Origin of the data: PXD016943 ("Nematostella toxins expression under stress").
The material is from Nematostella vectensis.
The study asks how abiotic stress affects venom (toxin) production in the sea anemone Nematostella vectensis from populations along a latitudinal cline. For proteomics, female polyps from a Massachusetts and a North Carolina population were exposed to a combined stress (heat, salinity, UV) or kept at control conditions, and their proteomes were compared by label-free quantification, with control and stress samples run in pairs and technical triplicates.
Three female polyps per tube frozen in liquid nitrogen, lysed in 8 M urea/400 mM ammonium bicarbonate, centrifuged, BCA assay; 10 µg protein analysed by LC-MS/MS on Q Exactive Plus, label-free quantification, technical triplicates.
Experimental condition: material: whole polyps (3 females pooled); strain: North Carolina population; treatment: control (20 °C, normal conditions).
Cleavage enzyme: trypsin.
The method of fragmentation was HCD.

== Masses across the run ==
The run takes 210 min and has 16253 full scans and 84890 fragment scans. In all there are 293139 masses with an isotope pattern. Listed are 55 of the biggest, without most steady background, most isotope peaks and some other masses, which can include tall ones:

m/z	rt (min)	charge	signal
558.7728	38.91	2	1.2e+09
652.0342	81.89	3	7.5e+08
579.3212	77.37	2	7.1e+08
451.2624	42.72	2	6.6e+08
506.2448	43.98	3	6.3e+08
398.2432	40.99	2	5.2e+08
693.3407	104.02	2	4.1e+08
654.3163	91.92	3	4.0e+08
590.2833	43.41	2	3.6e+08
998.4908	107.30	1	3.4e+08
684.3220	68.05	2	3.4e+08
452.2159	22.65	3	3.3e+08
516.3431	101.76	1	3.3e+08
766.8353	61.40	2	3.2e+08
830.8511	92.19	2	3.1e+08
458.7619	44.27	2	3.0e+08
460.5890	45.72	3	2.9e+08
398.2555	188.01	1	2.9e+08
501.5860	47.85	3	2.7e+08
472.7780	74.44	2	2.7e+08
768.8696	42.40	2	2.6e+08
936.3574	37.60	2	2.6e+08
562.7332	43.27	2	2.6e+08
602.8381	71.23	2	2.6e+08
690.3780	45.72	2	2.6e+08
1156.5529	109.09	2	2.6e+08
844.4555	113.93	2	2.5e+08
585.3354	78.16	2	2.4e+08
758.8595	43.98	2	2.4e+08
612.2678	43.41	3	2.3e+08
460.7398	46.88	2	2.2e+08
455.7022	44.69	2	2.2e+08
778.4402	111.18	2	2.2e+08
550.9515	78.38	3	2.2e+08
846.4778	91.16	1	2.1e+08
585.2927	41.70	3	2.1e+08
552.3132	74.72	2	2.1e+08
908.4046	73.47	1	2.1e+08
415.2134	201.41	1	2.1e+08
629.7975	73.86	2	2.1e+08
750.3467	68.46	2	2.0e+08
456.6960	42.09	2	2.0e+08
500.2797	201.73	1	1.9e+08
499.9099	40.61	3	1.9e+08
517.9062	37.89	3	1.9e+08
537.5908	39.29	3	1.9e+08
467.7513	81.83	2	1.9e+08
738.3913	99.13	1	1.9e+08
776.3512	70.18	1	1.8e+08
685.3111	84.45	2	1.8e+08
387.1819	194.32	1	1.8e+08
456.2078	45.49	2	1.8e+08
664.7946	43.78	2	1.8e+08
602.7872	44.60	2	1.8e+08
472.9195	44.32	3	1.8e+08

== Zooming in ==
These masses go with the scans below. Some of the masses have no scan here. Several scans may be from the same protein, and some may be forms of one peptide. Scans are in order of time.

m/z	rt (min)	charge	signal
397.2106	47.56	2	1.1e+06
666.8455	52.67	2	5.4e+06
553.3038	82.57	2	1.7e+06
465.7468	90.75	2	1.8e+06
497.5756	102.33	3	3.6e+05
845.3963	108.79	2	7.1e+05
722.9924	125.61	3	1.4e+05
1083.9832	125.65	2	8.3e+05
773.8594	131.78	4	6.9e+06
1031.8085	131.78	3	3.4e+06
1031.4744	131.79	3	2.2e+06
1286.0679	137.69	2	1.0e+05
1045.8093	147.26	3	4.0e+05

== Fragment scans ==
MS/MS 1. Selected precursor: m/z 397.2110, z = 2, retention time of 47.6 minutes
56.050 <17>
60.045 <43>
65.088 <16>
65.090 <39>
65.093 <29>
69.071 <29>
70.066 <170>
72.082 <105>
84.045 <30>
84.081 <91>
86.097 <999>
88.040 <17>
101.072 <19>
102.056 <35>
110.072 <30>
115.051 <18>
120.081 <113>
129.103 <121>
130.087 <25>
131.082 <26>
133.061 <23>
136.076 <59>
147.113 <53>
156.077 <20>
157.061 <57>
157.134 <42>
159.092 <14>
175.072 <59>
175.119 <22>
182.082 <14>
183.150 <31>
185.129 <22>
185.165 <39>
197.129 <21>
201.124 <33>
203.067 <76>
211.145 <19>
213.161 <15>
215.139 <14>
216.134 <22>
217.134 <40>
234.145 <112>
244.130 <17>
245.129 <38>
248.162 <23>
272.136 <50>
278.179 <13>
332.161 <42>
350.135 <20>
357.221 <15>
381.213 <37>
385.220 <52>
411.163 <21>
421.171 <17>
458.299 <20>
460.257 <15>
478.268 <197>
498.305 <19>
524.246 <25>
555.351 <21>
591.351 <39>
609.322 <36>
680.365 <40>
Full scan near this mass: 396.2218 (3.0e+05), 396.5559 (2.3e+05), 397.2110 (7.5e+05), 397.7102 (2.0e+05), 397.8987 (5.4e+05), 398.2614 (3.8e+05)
Likeliest peptide: SDIPFSK (secure)
From: Large ribosomal subunit protein eL22 (NEMVEDRAFT_v1g124889, A7SNH4)
Assignments: 60.045 a1 | 70.066 imm(P) | 84.081 imm(K-NH3) | 86.097 imm(L/I) | 88.040 imm(D) | 120.081 imm(F) | 129.103 y1-H2O | 130.087 y1-NH3 | 147.113 y1 | 175.072 a2 | 183.150 int. IP-CO | 203.067 b2 | 211.145 int. IP | 216.134 y2-H2O | 217.134 int. PF-CO | 234.145 y2 | 245.129 int. PF | 332.161 int. PFS | 381.213 y3 | 460.257 y4-H2O | 478.268 y4 | 591.351 y5

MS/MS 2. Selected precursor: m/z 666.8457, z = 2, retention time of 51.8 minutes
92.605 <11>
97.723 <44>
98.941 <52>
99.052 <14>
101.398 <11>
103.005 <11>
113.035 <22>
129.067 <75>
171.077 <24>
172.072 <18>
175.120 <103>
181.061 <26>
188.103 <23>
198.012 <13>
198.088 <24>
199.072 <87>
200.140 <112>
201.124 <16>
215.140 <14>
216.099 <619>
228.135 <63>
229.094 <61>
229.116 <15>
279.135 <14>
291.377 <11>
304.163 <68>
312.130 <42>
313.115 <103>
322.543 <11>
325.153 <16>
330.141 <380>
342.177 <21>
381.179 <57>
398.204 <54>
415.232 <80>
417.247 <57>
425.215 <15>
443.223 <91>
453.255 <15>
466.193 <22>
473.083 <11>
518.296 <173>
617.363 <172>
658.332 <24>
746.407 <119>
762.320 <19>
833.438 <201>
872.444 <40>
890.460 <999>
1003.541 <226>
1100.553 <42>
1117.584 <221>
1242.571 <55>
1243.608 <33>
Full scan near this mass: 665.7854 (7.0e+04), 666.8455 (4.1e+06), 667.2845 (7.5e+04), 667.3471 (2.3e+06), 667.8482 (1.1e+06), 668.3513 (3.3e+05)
Likeliest peptide: TNNLGSEVTIER (secure)
From: Large ribosomal subunit protein eL22 (NEMVEDRAFT_v1g124889, A7SNH4)
Assignments: 175.120 y1 | 188.103 a2 | 198.088 b2-H2O | 199.072 b2-NH3 | 200.140 int. NL-CO | 201.124 int. VT | 215.140 int. TI | 216.099 b2 | 228.135 int. NL | 229.094 int. NN | 304.163 y2 | 312.130 b3-H2O | 313.115 b3-NH3 | 330.141 b3 | 342.177 int. NNL | 415.232 a4 | 417.247 y3 | 425.215 b4-H2O | 443.223 b4 | 518.296 y4 | 617.363 y5 | 658.332 parent-NH3++ | 746.407 y6 | 833.438 y7 | 872.444 y8-H2O | 890.460 y8 | 1003.541 y9 | 1100.553 y10-NH3 | 1117.584 y10

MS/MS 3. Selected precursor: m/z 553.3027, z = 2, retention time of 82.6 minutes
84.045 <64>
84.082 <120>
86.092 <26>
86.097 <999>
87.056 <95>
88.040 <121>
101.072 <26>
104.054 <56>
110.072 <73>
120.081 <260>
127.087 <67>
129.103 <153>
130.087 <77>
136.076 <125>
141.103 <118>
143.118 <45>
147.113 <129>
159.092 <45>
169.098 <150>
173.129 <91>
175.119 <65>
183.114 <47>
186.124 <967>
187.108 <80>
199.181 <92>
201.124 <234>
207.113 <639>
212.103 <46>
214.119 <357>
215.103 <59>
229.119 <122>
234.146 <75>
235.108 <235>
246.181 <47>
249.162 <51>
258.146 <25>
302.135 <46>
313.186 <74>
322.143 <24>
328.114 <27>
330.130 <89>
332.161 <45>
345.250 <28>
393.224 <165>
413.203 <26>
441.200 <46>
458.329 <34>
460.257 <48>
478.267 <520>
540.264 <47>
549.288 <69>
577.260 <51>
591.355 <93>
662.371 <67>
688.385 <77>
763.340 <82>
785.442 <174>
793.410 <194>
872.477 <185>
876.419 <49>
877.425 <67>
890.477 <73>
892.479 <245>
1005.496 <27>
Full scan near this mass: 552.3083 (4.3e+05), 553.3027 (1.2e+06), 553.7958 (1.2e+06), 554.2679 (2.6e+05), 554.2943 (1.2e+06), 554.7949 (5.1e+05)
Compared with scan 1, this peptide measures about 312.18 Da heavier. Recurring here: scan 1's y1, y2, y4 and y5.
Likeliest peptide: NVVSDIPFSK (secure)
From: Large ribosomal subunit protein eL22 (NEMVEDRAFT_v1g124889, A7SNH4)
Assignments: 84.082 imm(K-NH3) | 86.097 imm(L/I) | 87.056 a1 | 88.040 imm(D) | 120.081 imm(F) | 129.103 y1-H2O | 130.087 y1-NH3 | 147.113 y1 | 169.098 int. VS-H2O | 186.124 a2 | 187.108 int. VS | 201.124 int. DI-CO | 207.113 int. FS-CO | 214.119 b2 | 229.119 int. DI | 234.146 y2 | 235.108 int. FS | 302.135 int. VSD | 313.186 b3 | 332.161 int. PFS | 413.203 int. SDIP | 460.257 y4-H2O | 478.267 y4 | 591.355 y5 | 793.410 y7 | 892.479 y8

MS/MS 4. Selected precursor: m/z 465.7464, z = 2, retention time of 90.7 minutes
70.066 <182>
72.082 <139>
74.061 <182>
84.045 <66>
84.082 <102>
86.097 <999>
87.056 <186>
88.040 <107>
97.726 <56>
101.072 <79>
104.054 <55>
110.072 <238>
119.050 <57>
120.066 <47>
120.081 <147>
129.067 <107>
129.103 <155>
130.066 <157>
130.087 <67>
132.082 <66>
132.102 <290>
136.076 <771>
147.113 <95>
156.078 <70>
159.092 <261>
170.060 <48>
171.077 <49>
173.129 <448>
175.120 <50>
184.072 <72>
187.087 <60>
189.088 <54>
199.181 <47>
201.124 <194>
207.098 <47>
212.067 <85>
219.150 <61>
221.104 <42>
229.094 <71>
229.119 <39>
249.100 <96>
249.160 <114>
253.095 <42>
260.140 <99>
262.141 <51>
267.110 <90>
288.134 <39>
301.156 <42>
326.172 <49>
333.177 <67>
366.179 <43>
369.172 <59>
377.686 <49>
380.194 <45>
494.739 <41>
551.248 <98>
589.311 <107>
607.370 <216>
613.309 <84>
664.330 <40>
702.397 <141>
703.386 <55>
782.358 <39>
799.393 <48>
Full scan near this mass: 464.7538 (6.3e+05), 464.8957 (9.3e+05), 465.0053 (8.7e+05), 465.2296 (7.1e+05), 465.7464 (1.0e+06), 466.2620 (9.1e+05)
Likeliest peptide: NNLRDWL (uncertain)
From: Large ribosomal subunit protein eL22 (NEMVEDRAFT_v1g124889, A7SNH4), if the peptide is right
Assignments: 86.097 imm(L/I) | 87.056 a1 | 88.040 imm(D) | 132.102 y1 | 159.092 imm(W) | 212.067 b2-NH3 | 229.094 b2 | 589.311 y4 | 613.309 b5 | 702.397 y5 | 782.358 b6-NH3 | 799.393 b6

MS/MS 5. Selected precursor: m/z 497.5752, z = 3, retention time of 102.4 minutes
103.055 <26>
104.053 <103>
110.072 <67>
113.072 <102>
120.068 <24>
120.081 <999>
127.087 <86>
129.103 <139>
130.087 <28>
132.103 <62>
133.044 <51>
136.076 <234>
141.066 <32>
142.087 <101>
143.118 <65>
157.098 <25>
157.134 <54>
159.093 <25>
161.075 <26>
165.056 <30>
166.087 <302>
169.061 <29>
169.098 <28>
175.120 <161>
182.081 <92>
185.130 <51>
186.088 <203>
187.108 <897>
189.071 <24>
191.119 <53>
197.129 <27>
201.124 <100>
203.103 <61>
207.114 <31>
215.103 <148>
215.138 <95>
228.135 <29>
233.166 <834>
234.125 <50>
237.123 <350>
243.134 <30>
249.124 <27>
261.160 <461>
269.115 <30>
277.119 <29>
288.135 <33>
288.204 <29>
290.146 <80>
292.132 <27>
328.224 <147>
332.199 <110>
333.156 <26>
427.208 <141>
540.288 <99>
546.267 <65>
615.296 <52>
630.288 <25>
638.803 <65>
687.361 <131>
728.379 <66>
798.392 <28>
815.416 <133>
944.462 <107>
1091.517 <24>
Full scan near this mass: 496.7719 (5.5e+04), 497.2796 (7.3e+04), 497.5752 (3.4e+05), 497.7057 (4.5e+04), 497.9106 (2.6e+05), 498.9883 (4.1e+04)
Likeliest peptide: DVANFEQFLHDR (secure)
From: Large ribosomal subunit protein eL22 (NEMVEDRAFT_v1g124889, A7SNH4)
Assignments: 110.072 imm(H) | 120.081 imm(F) | 175.120 y1 | 186.088 int. AN | 187.108 a2 | 215.103 b2 | 233.166 int. FL-CO | 249.124 int. FE-CO | 261.160 int. FL | 277.119 int. FE | 290.146 y2 | 333.156 int. ANF | 427.208 y3 | 540.288 y4 | 546.267 y8++ | 630.288 y10-NH3++ | 638.803 y10++ | 687.361 y5 | 798.392 y6-NH3 | 815.416 y6 | 944.462 y7 | 1091.517 y8

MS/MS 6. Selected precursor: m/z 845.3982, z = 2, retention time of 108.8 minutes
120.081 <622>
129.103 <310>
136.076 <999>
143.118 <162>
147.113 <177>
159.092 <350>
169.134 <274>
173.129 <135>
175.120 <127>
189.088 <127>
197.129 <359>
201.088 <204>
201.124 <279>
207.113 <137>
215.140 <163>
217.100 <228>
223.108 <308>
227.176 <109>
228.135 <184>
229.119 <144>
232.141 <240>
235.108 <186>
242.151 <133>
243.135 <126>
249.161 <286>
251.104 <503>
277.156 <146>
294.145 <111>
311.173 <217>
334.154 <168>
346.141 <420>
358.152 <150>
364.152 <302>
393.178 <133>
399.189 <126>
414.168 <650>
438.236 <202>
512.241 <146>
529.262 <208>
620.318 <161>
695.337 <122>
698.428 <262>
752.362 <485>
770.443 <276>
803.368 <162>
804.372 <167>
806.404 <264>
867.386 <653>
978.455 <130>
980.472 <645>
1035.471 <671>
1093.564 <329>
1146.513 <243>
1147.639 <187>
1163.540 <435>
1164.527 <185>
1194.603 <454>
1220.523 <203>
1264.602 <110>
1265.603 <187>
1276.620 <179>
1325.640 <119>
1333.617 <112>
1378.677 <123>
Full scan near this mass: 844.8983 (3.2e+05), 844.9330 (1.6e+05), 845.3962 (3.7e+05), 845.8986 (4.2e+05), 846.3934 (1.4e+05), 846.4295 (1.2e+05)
Likeliest peptide: SYYIQGGDWGSMIGR (secure)
From: microsomal epoxide hydrolase (NEMVEDRAFT_v1g141685, A7T1E2)
Assignments: 136.076 imm(Y) | 159.092 imm(W) | 175.120 y1 | 223.108 a2 | 232.141 y2 | 251.104 b2 | 414.168 b3 | 620.318 y6 | 806.404 y7 | 978.455 y9 | 1035.471 y10 | 1146.513 y11-NH3 | 1163.540 y11 | 1276.620 y12

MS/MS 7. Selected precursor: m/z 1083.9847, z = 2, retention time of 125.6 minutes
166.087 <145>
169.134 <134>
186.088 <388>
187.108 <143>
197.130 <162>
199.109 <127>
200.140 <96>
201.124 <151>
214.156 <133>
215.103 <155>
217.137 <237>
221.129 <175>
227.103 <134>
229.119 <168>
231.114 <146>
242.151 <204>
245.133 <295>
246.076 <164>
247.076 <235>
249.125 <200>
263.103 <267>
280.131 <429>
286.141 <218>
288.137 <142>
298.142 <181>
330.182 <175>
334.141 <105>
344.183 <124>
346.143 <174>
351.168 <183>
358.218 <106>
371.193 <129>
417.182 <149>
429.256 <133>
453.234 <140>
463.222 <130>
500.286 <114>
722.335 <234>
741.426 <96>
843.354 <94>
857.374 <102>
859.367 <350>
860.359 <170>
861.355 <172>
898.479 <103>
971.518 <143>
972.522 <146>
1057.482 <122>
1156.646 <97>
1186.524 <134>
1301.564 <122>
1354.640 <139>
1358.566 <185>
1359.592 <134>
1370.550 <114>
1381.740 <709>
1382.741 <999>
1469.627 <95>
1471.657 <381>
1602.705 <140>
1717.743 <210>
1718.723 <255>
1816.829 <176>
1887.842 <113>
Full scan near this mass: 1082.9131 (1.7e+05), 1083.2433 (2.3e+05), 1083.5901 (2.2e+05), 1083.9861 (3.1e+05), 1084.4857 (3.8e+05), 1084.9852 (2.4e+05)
Likeliest peptide: FTVDC[+57.0215]THPVEDGIMDVANF (secure)
From: Large ribosomal subunit protein eL22 (NEMVEDRAFT_v1g124889, A7SNH4)
Assignments: 166.087 y1 | 221.129 a2 | 231.114 b2-H2O | 249.125 b2 | 263.103 y2-NH3 | 280.131 y2 | 286.141 int. DGI | 330.182 b3-H2O | 334.141 y3-NH3 | 346.143 int. MDV | 351.168 y3 | 417.182 int. DGIM | 463.222 b4 | 722.335 y13++ | 843.354 b7-H2O | 859.367 b15++ | 861.355 b7 | 1057.482 b9 | 1186.524 b10 | 1301.564 b11 | 1358.566 b12 | 1471.657 b13 | 1602.705 b14 | 1887.842 b17

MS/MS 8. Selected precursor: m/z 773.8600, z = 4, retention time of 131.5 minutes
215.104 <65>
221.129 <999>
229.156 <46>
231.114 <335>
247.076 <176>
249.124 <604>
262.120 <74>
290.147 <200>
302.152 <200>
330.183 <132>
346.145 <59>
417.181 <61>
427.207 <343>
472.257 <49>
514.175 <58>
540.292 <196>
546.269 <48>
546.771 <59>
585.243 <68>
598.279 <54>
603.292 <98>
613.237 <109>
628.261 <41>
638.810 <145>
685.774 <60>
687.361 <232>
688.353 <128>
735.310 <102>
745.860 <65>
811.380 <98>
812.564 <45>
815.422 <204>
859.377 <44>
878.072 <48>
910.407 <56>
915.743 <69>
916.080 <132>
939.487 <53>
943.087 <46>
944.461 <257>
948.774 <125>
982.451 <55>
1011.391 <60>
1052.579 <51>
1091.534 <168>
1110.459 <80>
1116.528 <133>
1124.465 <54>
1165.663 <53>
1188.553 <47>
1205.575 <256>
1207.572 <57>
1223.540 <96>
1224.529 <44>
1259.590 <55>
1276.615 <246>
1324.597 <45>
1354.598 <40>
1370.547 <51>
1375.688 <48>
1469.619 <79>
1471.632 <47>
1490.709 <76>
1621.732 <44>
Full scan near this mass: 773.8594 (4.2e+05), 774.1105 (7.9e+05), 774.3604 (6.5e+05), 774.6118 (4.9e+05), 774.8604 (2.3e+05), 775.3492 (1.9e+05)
Against scan 7, the neutral mass is about 925.46 Da heavier. Shared peaks include that scan's b2 and b15++. Moved by the same mass: that scan's y1 to 1091.534 (y8 here), y2 to 1205.575 (y9 here), y3 to 1276.615 (y10 here).
Likeliest peptide: FTVDC[+57.0215]THPVEDGIMDVANFEQFLHDR (secure)
From: Large ribosomal subunit protein eL22 (NEMVEDRAFT_v1g124889, A7SNH4)
Assignments: 215.104 int. VD | 221.129 a2 | 231.114 b2-H2O | 247.076 int. MD | 249.124 b2 | 262.120 int. NF | 290.147 y2 | 330.183 b3-H2O | 346.145 int. MDV | 417.181 int. DGIM | 427.207 y3 | 514.175 int. DC[+57.0215]TH | 540.292 y4 | 546.269 y8++ | 546.771 y8++ 13C | 603.292 y9++ | 638.810 y10++ | 687.361 y5 | 745.860 y12++ | 811.380 y13++ | 815.422 y6 | 859.377 b15++ | 915.743 y23+++ | 916.080 y23+++ 13C | 944.461 y7 | 948.774 y24+++ | 982.451 y25+++ | 1091.534 y8 | 1116.528 y19++ | 1188.553 y9-NH3 | 1205.575 y9 | 1259.590 y10-NH3 | 1276.615 y10 | 1324.597 b23-H2O++ | 1375.688 y11 | 1490.709 y12

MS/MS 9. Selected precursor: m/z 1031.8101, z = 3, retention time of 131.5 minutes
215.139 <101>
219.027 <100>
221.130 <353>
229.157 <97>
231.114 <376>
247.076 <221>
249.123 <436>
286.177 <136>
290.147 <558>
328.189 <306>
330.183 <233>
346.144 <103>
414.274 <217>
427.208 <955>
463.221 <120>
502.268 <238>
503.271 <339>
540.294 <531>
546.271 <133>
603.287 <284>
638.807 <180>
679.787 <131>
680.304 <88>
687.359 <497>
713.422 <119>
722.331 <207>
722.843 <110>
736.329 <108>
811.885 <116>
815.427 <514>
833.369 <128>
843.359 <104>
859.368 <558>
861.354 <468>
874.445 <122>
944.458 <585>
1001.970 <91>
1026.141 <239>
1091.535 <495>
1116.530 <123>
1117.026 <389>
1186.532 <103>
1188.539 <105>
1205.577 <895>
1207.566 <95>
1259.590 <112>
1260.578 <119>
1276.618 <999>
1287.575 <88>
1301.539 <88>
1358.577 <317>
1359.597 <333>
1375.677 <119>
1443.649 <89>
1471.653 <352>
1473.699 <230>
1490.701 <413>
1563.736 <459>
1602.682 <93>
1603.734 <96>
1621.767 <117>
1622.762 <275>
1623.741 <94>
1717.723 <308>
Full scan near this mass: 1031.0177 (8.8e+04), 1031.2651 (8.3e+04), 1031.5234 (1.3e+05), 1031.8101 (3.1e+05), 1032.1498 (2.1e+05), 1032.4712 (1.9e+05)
Likeliest peptide: FTVDC[+57.0215]THPVEDGIMDVANFEQFLHDR isolated at M+1 (secure)
From: Large ribosomal subunit protein eL22 (NEMVEDRAFT_v1g124889, A7SNH4)
Assignments: 221.130 a2 | 231.114 b2-H2O | 247.076 int. MD | 249.123 b2 | 290.147 y2 | 330.183 b3-H2O | 346.144 int. MDV | 427.208 y3 | 463.221 b4 | 540.294 y4 | 546.271 y8++ | 603.287 y9++ | 638.807 y10++ | 679.787 b12++ | 687.359 y5 | 736.329 b13++ | 815.427 y6 | 833.369 a7 | 843.359 b7-H2O | 859.368 b15++ | 861.354 b7 | 944.458 y7 | 1091.535 y8 | 1116.530 y19++ | 1117.026 y19++ 13C | 1186.532 b10 | 1188.539 y9-NH3 | 1205.577 y9 | 1259.590 y10-NH3 | 1276.618 y10 | 1301.539 b11 | 1358.577 b12 | 1375.677 y11 | 1471.653 b13 | 1473.699 y12-NH3 | 1490.701 y12 | 1602.682 b14 | 1603.734 y13-H2O | 1621.767 y13 | 1622.762 y13 13C | 1717.723 b15

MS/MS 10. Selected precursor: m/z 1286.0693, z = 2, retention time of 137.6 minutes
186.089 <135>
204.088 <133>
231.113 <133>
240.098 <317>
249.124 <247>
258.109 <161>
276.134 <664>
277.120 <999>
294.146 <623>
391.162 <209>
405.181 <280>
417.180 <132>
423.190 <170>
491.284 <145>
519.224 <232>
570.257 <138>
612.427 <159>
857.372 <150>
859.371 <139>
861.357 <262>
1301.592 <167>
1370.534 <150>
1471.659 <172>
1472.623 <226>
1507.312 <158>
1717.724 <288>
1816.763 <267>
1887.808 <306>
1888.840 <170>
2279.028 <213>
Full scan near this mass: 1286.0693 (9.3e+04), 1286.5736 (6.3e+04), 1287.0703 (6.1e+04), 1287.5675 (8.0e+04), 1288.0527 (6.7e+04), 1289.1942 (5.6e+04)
Compared with scan 7, the neutral mass is about 404.17 Da heavier. Shared peaks include that scan's b2, b7, b13, b15++ and b17. Moved by the same mass: that scan's y1 to 570.257 (y4 here).
Likeliest peptide: FTVDC[+57.0215]THPVEDGIMDVANFEQF (probable)
From: Large ribosomal subunit protein eL22 (NEMVEDRAFT_v1g124889, A7SNH4)
Assignments: 186.089 int. AN | 231.113 b2-H2O | 240.098 int. EQ-H2O | 249.124 b2 | 258.109 int. EQ | 276.134 y2-H2O | 277.120 y2-NH3 | 294.146 y2 | 391.162 int. NFE | 405.181 y3-H2O | 417.180 int. DGIM | 423.190 y3 | 519.224 int. NFEQ | 570.257 y4 | 859.371 b15++ | 861.357 b7 | 1471.659 b13 | 1717.724 b15 | 1887.808 b17

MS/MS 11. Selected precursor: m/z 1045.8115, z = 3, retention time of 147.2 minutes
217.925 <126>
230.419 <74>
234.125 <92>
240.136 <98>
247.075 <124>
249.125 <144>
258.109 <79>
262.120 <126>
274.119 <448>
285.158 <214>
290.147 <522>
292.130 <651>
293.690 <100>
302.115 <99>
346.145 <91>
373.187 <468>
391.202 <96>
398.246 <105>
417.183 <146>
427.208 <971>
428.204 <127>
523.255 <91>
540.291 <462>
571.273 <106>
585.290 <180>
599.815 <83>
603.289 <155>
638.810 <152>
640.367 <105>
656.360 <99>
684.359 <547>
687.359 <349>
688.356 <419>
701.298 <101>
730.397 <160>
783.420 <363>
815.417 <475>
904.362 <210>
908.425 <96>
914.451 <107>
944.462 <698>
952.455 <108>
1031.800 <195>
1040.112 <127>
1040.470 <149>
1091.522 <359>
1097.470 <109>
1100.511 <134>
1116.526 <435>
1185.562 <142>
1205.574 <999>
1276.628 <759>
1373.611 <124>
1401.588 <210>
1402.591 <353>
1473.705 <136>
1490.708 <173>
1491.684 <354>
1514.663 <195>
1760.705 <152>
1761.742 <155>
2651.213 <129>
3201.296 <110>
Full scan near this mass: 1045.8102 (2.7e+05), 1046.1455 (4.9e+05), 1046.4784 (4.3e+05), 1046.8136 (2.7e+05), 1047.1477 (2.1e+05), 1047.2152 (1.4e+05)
Against scan 8, this peptide measures about 43.00 Da heavier. The peaks in common include scan 8's y6, y7, y8, y9, y9++, y10++, y12 and y19++. Shifted by that mass: that scan's b2 to 292.130.
Likeliest peptide: [+43.0058]-FTVDC[+57.0215]THPVEDGIMDVANFEQFLHDR (probable)
From: Large ribosomal subunit protein eL22 (NEMVEDRAFT_v1g124889, A7SNH4)
Assignments: 234.125 int. NF-CO | 247.075 int. MD | 258.109 int. EQ | 262.120 int. NF | 274.119 b2-H2O | 285.158 int. VAN | 290.147 y2 | 292.130 b2 | 346.145 int. MDV | 373.187 b3-H2O | 391.202 b3 | 417.183 int. DGIM | 427.208 y3 | 540.291 y4 | 603.289 y9++ | 638.810 y10++ | 687.359 y5 | 701.298 b12++ | 815.417 y6 | 904.362 b7 | 944.462 y7 | 1091.522 y8 | 1116.526 y19++ | 1205.574 y9 | 1401.588 b12 | 1402.591 b12 13C | 1490.708 y12 | 1514.663 b13

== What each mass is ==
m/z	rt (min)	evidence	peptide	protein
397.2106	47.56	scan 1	SDIPFSK	Large ribosomal subunit protein eL22 (A7SNH4)
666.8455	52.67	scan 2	TNNLGSEVTIER	Large ribosomal subunit protein eL22 (A7SNH4)
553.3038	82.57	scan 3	NVVSDIPFSK	Large ribosomal subunit protein eL22 (A7SNH4)
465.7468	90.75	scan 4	NNLRDWL (only a guess)	Large ribosomal subunit protein eL22 (A7SNH4), if the peptide is right
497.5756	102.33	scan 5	DVANFEQFLHDR	Large ribosomal subunit protein eL22 (A7SNH4)
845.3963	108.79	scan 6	SYYIQGGDWGSMIGR	microsomal epoxide hydrolase (A7T1E2)
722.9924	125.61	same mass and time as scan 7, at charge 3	FTVDC[+57.0215]THPVEDGIMDVANF	Large ribosomal subunit protein eL22 (A7SNH4)
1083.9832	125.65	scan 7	FTVDC[+57.0215]THPVEDGIMDVANF	Large ribosomal subunit protein eL22 (A7SNH4)
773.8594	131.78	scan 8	FTVDC[+57.0215]THPVEDGIMDVANFEQFLHDR	Large ribosomal subunit protein eL22 (A7SNH4)
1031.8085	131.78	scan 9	FTVDC[+57.0215]THPVEDGIMDVANFEQFLHDR isolated at M+1	Large ribosomal subunit protein eL22 (A7SNH4)
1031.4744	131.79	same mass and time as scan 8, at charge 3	FTVDC[+57.0215]THPVEDGIMDVANFEQFLHDR	Large ribosomal subunit protein eL22 (A7SNH4)
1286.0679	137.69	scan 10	FTVDC[+57.0215]THPVEDGIMDVANFEQF	Large ribosomal subunit protein eL22 (A7SNH4)
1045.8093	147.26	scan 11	[+43.0058]-FTVDC[+57.0215]THPVEDGIMDVANFEQFLHDR	Large ribosomal subunit protein eL22 (A7SNH4)

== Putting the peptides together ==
- Scans 1, 2, 3, 5, 7, 8, 9, 10 and 11: 7 peptides of Large ribosomal subunit protein eL22 (NEMVEDRAFT_v1g124889, A7SNH4). These scans cover residues 9-34, 41-52 and 58-67 of its 117 residues. Scan 4 may belong here too.